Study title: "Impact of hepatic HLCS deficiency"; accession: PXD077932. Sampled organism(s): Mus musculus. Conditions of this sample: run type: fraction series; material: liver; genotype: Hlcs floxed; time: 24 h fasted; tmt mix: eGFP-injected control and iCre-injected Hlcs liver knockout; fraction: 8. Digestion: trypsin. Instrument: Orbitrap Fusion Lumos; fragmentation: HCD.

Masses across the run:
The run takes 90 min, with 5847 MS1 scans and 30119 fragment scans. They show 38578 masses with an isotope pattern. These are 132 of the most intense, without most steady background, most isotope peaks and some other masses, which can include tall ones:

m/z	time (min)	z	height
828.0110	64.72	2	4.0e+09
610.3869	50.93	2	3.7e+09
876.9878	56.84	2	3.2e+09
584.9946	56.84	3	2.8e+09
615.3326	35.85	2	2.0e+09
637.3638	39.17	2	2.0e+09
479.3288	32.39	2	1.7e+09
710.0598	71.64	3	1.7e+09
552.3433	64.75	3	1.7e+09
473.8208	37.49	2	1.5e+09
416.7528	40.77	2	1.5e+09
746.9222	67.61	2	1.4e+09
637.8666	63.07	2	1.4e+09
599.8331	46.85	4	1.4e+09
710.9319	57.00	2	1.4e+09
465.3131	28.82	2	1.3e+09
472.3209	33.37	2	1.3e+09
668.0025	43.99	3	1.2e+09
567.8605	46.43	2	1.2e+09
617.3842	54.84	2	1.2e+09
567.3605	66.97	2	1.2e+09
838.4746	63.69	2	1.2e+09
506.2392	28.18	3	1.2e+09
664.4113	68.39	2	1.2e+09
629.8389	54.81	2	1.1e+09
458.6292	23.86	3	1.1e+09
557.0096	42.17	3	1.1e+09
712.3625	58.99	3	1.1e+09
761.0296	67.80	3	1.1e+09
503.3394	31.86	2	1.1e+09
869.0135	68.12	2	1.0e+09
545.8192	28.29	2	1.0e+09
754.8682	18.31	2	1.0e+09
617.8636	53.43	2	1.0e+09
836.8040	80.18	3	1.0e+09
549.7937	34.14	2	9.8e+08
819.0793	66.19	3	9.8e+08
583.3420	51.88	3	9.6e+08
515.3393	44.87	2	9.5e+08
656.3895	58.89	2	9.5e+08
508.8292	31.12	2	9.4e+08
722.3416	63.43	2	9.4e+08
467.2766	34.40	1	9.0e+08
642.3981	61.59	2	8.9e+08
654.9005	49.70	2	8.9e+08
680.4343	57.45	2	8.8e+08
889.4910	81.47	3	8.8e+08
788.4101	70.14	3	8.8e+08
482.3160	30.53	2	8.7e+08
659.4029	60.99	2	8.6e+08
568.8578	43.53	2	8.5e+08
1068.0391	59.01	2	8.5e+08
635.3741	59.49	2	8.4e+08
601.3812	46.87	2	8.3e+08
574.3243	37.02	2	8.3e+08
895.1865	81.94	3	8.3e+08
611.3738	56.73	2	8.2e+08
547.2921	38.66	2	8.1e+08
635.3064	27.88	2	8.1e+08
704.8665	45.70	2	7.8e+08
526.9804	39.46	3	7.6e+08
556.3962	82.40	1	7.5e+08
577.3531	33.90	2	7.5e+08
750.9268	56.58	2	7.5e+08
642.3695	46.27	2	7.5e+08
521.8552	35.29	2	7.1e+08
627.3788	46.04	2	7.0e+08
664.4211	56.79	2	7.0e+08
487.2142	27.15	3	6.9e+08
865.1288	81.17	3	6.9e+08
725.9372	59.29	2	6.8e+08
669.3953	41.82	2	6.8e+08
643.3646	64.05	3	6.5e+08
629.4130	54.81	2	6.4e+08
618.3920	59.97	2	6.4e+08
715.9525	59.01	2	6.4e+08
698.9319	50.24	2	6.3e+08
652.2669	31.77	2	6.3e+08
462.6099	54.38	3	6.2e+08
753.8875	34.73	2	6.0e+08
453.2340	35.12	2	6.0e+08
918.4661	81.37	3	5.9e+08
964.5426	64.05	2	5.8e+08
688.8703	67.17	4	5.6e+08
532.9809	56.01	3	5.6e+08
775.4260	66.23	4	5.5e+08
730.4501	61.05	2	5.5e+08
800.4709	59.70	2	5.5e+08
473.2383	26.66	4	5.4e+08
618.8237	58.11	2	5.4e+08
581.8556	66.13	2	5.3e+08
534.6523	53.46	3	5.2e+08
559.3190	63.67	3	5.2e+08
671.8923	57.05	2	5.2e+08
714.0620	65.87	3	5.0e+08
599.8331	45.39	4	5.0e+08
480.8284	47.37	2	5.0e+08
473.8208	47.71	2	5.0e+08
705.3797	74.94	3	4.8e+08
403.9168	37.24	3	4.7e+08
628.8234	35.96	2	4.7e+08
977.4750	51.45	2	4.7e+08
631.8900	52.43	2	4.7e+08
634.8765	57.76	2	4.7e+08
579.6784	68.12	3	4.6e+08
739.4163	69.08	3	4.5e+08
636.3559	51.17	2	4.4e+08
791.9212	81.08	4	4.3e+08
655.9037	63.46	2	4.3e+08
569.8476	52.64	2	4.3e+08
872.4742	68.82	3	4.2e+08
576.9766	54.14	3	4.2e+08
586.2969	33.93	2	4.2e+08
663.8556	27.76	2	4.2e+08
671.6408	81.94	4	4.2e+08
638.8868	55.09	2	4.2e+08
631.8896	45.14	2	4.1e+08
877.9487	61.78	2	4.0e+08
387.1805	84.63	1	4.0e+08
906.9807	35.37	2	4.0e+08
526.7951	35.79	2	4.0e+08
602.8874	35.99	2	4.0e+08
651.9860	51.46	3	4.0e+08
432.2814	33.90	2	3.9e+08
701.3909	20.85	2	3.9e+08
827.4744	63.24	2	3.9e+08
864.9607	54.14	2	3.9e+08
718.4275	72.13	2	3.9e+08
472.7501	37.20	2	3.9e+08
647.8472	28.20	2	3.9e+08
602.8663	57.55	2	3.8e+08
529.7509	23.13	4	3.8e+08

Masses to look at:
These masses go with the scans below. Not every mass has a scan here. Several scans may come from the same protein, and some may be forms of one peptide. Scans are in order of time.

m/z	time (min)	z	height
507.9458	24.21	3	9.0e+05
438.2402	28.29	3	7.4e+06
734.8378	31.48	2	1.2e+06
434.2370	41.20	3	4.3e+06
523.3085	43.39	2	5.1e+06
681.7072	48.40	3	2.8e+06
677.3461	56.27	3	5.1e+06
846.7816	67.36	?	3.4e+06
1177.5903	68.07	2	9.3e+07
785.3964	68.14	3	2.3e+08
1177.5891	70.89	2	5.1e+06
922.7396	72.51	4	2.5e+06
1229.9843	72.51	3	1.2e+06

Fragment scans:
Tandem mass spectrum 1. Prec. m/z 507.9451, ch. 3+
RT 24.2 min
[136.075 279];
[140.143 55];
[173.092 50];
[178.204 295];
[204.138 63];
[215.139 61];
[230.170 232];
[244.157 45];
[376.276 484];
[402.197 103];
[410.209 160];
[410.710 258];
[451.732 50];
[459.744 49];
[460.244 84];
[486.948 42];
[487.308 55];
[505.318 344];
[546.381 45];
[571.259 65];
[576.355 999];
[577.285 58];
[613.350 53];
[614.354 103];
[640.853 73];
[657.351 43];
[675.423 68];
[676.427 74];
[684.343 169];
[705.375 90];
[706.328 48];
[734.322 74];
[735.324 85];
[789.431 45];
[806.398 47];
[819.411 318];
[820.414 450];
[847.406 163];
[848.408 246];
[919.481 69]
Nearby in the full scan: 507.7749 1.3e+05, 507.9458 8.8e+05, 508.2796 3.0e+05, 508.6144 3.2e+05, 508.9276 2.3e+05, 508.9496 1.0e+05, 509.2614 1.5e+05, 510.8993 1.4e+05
Suggested sequence: LENRGNYVAEK(tmt)
How sure: 0.99
Assigned peaks: 136.075 = imm Y; 215.139 = a2; 230.170 = cleaved tag; 244.157 = y2-18^2; 376.276 = y1; 487.308 = y2-18; 505.318 = y2; 576.355 = y3; 675.423 = y4; 684.343 = b6; 819.411 = a7; 847.406 = b7

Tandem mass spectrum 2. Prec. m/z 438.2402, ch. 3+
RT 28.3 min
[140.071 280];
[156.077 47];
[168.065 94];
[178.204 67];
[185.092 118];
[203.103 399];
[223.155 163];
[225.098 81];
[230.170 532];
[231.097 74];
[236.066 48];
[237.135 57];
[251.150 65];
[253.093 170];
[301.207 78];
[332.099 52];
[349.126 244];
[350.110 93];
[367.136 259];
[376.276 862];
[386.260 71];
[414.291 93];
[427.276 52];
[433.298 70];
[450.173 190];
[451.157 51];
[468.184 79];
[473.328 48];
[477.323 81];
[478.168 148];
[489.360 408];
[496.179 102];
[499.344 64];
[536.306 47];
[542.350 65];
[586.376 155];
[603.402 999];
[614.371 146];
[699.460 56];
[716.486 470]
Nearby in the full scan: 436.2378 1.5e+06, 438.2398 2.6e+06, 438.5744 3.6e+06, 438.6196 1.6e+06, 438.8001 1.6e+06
Suggested sequence: TENDHINLK(tmt)
How sure: 0.99
Assigned peaks: 203.103 = a2; 223.155 = int HI-28; 225.098 = int DH-28; 230.170 = cleaved tag; 231.097 = b2; 251.150 = int HI; 253.093 = int DH; 367.136 = int NDH; 376.276 = y1; 427.276 = y5^2; 489.360 = y2; 496.179 = int ENDH; 586.376 = y3-17; 603.402 = y3; 699.460 = y4-17; 716.486 = y4

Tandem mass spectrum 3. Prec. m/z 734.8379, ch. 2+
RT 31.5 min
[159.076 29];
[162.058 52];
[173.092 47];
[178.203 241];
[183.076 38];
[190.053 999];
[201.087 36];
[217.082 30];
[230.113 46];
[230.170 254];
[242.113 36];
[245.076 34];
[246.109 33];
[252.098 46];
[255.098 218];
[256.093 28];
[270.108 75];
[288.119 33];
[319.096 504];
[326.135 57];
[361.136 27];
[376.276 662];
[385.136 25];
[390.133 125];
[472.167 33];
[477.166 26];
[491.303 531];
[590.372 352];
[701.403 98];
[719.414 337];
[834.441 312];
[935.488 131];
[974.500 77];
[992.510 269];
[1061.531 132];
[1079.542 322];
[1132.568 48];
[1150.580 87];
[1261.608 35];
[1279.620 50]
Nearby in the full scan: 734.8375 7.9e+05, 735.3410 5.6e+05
Suggested sequence: (ac)-M(ox)EASGTDEVDK(tmt)
How sure: 0.99
Assigned peaks: 159.076 = int AS; 162.058 = a1; 173.092 = int EA-28; 183.076 = int EA-18; 190.053 = b1; 201.087 = int EA; 217.082 = int TD; 230.170 = cleaved tag; 245.076 = int DE; 246.109 = int SGT; 255.098 = b2-64; 270.108 = int EAS-18; 288.119 = int EAS; 319.096 = b2; 326.135 = b3-64; 361.136 = int SGTD; 376.276 = y1; 390.133 = b3; 477.166 = b4; 491.303 = y2; 590.372 = y3; 701.403 = y4-18; 719.414 = y4; 834.441 = y5; 935.488 = y6; 974.500 = y7-18; 992.510 = y7; 1061.531 = y8-18; 1079.542 = y8; 1132.568 = y9-18; 1150.580 = y9; 1261.608 = y10-18; 1279.620 = y10

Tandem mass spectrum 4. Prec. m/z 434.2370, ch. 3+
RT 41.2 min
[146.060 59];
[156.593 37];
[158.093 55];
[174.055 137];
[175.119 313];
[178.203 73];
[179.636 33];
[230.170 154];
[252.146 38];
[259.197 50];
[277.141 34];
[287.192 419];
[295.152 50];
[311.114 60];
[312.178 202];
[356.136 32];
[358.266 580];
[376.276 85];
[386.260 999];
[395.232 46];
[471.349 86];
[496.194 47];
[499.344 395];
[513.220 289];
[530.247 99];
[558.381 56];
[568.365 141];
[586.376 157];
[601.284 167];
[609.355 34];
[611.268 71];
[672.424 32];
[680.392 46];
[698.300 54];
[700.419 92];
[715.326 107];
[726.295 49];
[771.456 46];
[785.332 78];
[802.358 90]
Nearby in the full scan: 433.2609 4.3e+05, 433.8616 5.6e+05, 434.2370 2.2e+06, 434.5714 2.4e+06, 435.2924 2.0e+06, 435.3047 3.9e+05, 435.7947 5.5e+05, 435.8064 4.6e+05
Suggested sequence: (tmt)-GVLSNAW(diox)HR
How sure: 0.90
Assigned peaks: 156.593 = y2^2; 158.093 = y1-17; 175.119 = y1; 230.170 = cleaved tag; 259.197 = a1; 287.192 = b1; 295.152 = y2-17; 312.178 = y2; 356.136 = int W(diox)H; 358.266 = a2; 386.260 = b2; 471.349 = a3; 499.344 = b3; 513.220 = y3-17; 530.247 = y3; 558.381 = a4; 568.365 = b4-18; 586.376 = b4; 601.284 = y4; 672.424 = a5; 698.300 = y5-17; 700.419 = b5; 715.326 = y5; 771.456 = b6; 785.332 = y6-17; 802.358 = y6

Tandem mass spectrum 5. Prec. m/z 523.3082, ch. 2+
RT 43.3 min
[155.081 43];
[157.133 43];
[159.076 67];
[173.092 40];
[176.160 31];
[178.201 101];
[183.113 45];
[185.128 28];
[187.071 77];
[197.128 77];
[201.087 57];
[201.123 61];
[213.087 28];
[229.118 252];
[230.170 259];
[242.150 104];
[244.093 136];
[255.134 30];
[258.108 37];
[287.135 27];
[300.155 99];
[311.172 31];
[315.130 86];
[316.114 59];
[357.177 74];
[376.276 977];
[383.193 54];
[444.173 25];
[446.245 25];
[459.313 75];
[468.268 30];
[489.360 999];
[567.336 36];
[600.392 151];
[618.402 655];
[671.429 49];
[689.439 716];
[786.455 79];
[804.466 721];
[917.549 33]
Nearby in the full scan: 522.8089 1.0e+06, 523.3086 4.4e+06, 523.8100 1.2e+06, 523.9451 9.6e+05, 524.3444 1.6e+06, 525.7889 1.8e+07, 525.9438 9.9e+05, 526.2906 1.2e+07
Suggested sequence: QLDAEIK(tmt)
How sure: 0.99
Assigned peaks: 159.076 = int DA-28; 173.092 = int AE-28; 187.071 = int DA; 201.087 = int AE; 201.123 = int LD-28; 229.118 = int LD; 230.170 = cleaved tag; 242.150 = b2; 300.155 = int LDA; 316.114 = int DAE; 357.177 = b3; 376.276 = y1; 489.360 = y2; 600.392 = y3-18; 618.402 = y3; 671.429 = y4-18; 689.439 = y4; 786.455 = y5-18; 804.466 = y5; 917.549 = y6

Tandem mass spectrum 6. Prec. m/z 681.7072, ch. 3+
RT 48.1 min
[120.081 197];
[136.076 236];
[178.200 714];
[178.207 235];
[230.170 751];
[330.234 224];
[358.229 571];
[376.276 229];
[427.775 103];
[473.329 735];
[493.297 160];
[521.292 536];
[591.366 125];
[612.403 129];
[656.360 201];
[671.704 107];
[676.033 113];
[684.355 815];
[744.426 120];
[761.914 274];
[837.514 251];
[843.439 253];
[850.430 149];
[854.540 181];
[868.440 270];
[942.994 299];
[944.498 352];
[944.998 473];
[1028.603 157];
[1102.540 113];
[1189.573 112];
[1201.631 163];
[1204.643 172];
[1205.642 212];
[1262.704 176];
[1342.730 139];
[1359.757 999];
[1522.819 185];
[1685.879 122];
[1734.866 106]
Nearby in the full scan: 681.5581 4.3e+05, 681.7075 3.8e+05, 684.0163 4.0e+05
Suggested sequence: no peptide assigned

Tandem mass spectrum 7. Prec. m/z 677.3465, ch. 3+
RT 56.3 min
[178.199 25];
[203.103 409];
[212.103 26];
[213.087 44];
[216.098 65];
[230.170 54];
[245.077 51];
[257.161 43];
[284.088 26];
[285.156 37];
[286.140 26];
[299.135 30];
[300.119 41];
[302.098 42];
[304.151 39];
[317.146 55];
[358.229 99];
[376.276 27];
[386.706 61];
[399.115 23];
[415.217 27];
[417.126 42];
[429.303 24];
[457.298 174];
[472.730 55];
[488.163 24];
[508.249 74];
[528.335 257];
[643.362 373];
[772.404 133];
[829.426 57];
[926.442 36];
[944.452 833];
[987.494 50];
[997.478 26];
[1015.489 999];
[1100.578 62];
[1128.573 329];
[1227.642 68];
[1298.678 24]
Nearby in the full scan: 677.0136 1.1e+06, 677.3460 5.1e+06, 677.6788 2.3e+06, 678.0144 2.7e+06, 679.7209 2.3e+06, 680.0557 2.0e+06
Suggested sequence: (tmt)-QVADEGDALVAGGVSQTPS
How sure: 0.99
Assigned peaks: 203.103 = y2; 216.098 = int SQ; 230.170 = cleaved tag; 245.077 = int DE; 284.088 = int DEG-18; 285.156 = int VAGG; 286.140 = y3-18; 299.135 = int SQT-18; 302.098 = int DEG; 304.151 = y3; 317.146 = int SQT; 358.229 = b1; 417.126 = int DEGD; 429.303 = a2; 457.298 = b2; 528.335 = b3; 643.362 = b4; 772.404 = b5; 829.426 = b6; 926.442 = b7-18; 944.452 = b7; 987.494 = a8; 997.478 = b8-18; 1015.489 = b8; 1100.578 = a9; 1128.573 = b9; 1227.642 = b10; 1298.678 = b11

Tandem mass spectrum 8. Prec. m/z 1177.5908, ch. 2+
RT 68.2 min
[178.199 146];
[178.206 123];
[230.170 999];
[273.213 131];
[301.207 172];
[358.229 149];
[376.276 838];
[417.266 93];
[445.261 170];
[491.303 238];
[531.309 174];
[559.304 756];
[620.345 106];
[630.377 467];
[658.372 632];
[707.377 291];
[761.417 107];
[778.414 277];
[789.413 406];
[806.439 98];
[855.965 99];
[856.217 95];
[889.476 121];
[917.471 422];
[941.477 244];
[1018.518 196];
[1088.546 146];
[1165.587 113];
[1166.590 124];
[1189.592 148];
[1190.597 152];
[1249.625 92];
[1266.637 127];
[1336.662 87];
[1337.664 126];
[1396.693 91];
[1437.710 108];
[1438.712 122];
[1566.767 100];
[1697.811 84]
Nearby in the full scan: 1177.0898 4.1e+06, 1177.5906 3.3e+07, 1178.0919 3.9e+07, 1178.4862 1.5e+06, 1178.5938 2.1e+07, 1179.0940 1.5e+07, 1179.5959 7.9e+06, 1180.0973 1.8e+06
Suggested sequence: (tmt)-AGSNVMQTFTFYASEDK(tmt)
How sure: 0.99
Assigned peaks: 230.170 = cleaved tag; 273.213 = a1; 301.207 = b1; 358.229 = b2; 376.276 = y1; 417.266 = a3; 445.261 = b3; 491.303 = y2; 531.309 = a4; 559.304 = b4; 620.345 = y3; 630.377 = a5; 658.372 = b5; 707.377 = y4; 761.417 = a6; 778.414 = y5; 789.413 = b6; 889.476 = a7; 917.471 = b7; 941.477 = y6; 1018.518 = b8; 1088.546 = y7; 1165.587 = b9; 1166.590 = b9+i; 1189.592 = y8; 1190.597 = y8+i; 1266.637 = b10; 1336.662 = y9; 1337.664 = y9+i; 1437.710 = y10; 1438.712 = y10+i

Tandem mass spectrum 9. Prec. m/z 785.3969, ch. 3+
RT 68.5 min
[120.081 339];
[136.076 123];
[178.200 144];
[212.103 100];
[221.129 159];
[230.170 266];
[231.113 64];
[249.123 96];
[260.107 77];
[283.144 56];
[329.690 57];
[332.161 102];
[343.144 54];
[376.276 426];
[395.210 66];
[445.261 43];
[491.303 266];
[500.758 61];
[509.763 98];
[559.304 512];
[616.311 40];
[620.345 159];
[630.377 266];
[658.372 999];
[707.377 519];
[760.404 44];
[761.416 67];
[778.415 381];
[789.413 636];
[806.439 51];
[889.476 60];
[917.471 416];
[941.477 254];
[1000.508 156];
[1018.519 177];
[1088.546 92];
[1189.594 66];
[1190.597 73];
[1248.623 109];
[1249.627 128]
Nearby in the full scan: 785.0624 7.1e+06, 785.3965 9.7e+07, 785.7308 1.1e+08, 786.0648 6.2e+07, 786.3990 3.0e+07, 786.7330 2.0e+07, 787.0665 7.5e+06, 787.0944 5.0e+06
The same neutral mass as scan 8, in a different charge state and at about the same time. Recurring here: scan 8's y1, y2, y3, y4, y5, y6, y7 and y8.
Suggested sequence: (tmt)-AGSNVMQTFTFYASEDK(tmt)
How sure: 0.99
Assigned peaks: 120.081 = imm F; 136.076 = imm Y; 221.129 = int TF-28; 230.170 = cleaved tag; 231.113 = int TF-18; 249.123 = int TF; 260.107 = int MQ; 376.276 = y1; 445.261 = b3; 491.303 = y2; 559.304 = b4; 620.345 = y3; 630.377 = a5; 658.372 = b5; 707.377 = y4; 760.404 = y5-18; 761.416 = a6; 778.415 = y5; 789.413 = b6; 889.476 = a7; 917.471 = b7; 941.477 = y6; 1000.508 = b8-18; 1018.519 = b8; 1088.546 = y7; 1189.594 = y8; 1190.597 = y8+i; 1248.623 = b10-18; 1249.627 = b10-18+i

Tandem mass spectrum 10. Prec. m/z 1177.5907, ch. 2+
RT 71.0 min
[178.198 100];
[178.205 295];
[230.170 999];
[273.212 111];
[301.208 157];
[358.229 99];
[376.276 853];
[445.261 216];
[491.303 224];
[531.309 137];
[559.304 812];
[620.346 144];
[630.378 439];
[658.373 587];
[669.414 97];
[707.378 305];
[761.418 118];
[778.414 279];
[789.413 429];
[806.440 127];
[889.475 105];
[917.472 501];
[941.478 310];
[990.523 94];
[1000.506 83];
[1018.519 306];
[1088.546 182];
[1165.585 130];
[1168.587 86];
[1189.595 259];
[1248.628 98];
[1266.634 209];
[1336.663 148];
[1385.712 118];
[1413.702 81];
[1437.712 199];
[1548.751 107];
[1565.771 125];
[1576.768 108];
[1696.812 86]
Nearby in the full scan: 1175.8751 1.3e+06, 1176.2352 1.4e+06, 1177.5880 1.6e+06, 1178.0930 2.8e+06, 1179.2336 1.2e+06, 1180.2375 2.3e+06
The same precursor as scan 8, but 3 min later. The peaks in common include that scan's y3, y4, y5, y6, y7, y8, y9 and y10.
Suggested sequence: (tmt)-AGSNVMQTFTFYASEDK(tmt)
How sure: 0.99
Assigned peaks: 230.170 = cleaved tag; 273.212 = a1; 301.208 = b1; 358.229 = b2; 376.276 = y1; 445.261 = b3; 491.303 = y2; 531.309 = a4; 559.304 = b4; 620.346 = y3; 630.378 = a5; 658.373 = b5; 707.378 = y4; 761.418 = a6; 778.414 = y5; 789.413 = b6; 889.475 = a7; 917.472 = b7; 941.478 = y6; 990.523 = a8; 1000.506 = b8-18; 1018.519 = b8; 1088.546 = y7; 1165.585 = b9; 1168.587 = prec-18^2; 1189.595 = y8; 1248.628 = b10-18; 1266.634 = b10; 1336.663 = y9; 1385.712 = a11; 1413.702 = b11; 1437.712 = y10; 1548.751 = y11-17; 1565.771 = y11; 1576.768 = b12; 1696.812 = y12

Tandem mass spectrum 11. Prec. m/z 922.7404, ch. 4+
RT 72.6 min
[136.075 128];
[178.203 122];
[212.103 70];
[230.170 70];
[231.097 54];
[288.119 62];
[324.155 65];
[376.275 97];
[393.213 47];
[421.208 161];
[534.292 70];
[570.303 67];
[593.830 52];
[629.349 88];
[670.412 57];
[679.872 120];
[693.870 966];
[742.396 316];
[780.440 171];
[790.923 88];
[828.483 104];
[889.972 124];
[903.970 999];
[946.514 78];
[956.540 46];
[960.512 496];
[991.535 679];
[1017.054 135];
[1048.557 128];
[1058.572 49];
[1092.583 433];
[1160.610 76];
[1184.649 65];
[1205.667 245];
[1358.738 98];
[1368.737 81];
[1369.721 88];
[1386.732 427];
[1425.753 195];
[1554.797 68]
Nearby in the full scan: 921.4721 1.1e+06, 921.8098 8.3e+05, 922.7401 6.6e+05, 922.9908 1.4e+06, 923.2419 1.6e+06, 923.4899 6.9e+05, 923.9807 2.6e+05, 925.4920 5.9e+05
Suggested sequence: (tmt)-INSQRPFNAEPPPELLTEGYITPNPIFFTR
How sure: 0.99
Assigned peaks: 136.075 = imm Y; 212.103 = int PN; 230.170 = cleaved tag; 231.097 = int TE; 288.119 = int TEG; 324.155 = int EPP; 421.208 = int EPPP; 534.292 = int PPPEL; 570.303 = y4; 593.830 = b8^2; 629.349 = b9^2; 693.870 = b10^2; 742.396 = b11^2; 780.440 = y6; 790.923 = b12^2; 828.483 = b5; 903.970 = b14^2; 960.512 = b15^2; 991.535 = y8; 1017.054 = b16^2; 1058.572 = b17-18^2; 1092.583 = y9; 1160.610 = b19^2; 1205.667 = y10; 1358.738 = a10; 1368.737 = y11; 1386.732 = b10; 1425.753 = y12; 1554.797 = y13

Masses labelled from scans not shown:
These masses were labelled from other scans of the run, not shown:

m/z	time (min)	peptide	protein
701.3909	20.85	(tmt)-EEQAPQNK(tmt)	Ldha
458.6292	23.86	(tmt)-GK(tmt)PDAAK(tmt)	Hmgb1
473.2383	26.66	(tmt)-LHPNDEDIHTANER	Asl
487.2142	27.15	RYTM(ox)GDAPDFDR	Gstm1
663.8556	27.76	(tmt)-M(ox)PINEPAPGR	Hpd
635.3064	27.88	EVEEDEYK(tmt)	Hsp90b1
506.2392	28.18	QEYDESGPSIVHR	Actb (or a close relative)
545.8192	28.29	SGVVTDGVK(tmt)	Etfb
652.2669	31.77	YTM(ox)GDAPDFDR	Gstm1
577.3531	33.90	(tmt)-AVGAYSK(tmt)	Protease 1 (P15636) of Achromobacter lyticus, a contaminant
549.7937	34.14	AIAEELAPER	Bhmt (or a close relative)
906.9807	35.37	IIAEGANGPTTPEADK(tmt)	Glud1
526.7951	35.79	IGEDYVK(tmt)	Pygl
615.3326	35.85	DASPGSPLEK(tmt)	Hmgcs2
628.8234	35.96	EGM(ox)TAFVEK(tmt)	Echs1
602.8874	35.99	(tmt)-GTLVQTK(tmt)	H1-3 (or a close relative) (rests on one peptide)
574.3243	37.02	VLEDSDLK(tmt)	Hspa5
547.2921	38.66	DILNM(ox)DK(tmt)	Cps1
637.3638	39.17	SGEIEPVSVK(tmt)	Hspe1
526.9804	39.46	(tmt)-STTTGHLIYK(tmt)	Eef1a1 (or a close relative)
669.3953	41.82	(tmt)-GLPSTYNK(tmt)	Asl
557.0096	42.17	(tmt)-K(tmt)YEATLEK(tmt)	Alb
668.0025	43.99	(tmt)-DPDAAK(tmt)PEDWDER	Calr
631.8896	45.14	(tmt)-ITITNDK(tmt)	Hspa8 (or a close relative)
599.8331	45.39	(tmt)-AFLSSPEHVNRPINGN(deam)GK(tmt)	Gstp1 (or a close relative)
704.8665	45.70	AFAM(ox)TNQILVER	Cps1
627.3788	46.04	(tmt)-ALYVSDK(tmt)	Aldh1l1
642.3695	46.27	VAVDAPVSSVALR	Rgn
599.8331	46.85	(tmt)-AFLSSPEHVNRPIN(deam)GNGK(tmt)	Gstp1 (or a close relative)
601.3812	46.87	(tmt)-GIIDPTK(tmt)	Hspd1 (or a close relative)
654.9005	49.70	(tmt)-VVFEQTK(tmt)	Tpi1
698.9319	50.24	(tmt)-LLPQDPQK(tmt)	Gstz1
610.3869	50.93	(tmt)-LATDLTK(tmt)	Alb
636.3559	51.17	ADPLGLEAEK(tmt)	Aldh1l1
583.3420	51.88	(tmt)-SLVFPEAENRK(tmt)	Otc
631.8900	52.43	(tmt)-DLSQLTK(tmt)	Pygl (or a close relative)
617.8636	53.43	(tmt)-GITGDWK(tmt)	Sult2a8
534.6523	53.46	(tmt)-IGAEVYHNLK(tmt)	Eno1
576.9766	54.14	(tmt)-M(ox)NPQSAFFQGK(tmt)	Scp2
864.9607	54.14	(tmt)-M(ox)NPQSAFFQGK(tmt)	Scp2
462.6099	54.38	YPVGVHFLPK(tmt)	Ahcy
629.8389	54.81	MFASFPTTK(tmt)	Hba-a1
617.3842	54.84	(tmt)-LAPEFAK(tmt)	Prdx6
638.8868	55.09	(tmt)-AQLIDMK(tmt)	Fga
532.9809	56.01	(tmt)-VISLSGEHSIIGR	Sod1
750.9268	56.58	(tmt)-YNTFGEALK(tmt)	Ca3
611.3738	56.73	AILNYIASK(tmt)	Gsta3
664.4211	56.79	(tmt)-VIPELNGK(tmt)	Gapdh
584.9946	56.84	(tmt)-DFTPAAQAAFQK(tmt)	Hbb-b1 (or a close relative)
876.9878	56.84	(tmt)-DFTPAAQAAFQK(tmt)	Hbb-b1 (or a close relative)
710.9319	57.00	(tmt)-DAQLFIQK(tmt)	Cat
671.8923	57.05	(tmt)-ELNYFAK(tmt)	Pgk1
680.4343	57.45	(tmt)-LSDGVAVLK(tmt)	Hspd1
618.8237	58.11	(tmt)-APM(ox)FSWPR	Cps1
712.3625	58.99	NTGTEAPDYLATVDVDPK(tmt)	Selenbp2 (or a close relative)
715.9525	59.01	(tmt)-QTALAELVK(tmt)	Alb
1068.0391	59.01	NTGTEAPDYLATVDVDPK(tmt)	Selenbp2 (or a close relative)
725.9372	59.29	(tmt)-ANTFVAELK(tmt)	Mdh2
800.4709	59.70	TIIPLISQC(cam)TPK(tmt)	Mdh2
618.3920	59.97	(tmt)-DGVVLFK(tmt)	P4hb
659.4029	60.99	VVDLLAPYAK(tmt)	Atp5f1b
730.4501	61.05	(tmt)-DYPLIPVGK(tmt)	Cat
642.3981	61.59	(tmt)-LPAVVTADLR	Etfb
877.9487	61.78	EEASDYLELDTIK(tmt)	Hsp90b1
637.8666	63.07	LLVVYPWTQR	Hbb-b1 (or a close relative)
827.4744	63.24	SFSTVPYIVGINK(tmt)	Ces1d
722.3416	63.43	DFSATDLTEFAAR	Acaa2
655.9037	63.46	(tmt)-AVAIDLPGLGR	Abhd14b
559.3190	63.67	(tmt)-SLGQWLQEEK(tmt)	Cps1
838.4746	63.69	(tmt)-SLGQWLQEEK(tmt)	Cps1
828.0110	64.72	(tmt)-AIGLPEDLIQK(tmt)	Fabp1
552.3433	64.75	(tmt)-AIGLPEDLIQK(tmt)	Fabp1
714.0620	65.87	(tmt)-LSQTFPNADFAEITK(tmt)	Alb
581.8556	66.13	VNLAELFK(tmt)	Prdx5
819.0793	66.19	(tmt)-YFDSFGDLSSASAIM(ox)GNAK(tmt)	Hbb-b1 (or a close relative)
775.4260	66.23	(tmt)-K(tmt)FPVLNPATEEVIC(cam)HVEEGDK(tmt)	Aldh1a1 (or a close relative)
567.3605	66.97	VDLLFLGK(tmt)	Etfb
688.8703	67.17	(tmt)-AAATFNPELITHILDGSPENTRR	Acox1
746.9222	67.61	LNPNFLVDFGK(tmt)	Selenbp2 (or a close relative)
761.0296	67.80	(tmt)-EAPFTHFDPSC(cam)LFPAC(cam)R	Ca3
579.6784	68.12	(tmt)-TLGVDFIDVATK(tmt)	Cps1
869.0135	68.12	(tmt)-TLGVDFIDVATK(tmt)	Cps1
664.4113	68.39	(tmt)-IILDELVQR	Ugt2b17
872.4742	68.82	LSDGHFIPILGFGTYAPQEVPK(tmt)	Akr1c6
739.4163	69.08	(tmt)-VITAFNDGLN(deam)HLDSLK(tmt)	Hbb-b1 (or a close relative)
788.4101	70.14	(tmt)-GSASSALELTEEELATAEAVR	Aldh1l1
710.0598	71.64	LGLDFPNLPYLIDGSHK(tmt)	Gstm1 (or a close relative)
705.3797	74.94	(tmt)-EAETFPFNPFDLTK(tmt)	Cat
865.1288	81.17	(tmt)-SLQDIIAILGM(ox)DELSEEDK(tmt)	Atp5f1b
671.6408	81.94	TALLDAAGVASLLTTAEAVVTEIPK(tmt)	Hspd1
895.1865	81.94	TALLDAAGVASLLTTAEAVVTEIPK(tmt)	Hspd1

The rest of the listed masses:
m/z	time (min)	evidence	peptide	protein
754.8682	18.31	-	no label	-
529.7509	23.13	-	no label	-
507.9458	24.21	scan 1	LENRGNYVAEK(tmt)	Bhmt
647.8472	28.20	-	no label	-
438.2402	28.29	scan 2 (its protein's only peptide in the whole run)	TENDHINLK(tmt)	Sumo3 (rests on one peptide)
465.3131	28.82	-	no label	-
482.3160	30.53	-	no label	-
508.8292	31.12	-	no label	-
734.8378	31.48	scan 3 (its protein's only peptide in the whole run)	(ac)-M(ox)EASGTDEVDK(tmt)	Atg4c (rests on one peptide)
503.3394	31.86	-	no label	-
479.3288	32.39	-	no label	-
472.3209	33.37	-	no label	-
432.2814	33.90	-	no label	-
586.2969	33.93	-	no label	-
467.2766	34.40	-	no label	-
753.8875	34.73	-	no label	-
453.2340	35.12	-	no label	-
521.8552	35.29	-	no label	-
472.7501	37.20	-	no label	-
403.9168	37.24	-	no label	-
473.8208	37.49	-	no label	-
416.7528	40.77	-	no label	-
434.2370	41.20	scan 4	(tmt)-GVLSNAW(diox)HR	Suox
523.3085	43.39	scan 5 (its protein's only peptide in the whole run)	QLDAEIK(tmt)	Wdr91 (or a close relative) (rests on one peptide)
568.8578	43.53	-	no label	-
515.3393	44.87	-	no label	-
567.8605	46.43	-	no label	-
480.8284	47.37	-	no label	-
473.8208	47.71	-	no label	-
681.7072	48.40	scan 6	no label	-
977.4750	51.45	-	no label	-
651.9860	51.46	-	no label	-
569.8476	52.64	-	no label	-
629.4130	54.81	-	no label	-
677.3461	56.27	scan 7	(tmt)-QVADEGDALVAGGVSQTPS	Bhmt
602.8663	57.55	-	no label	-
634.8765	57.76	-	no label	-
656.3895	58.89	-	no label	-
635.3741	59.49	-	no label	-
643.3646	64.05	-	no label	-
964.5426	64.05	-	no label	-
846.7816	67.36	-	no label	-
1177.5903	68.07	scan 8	(tmt)-AGSNVMQTFTFYASEDK(tmt)	Bhmt
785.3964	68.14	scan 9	(tmt)-AGSNVMQTFTFYASEDK(tmt)	Bhmt
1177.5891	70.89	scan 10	(tmt)-AGSNVMQTFTFYASEDK(tmt)	Bhmt
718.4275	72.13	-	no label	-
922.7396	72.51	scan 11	(tmt)-INSQRPFNAEPPPELLTEGYITPNPIFFTR	Suox
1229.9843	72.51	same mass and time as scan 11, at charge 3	(tmt)-INSQRPFNAEPPPELLTEGYITPNPIFFTR	Suox
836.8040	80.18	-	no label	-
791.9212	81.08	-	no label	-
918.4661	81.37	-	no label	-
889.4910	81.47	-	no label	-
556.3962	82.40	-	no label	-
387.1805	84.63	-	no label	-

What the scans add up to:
- Scans 1, 7, 8, 9 and 10: 3 peptides of Betaine--homocysteine S-methyltransferase 1 (Bhmt, O35490). These scans cover residues 66-93 and 109-127 of its 407 residues.
- Scans 4 and 11: 2 peptides of Sulfite oxidase, mitochondrial (Suox, Q8R086). These scans cover residues 189-218 and 531-539 of its 546 residues.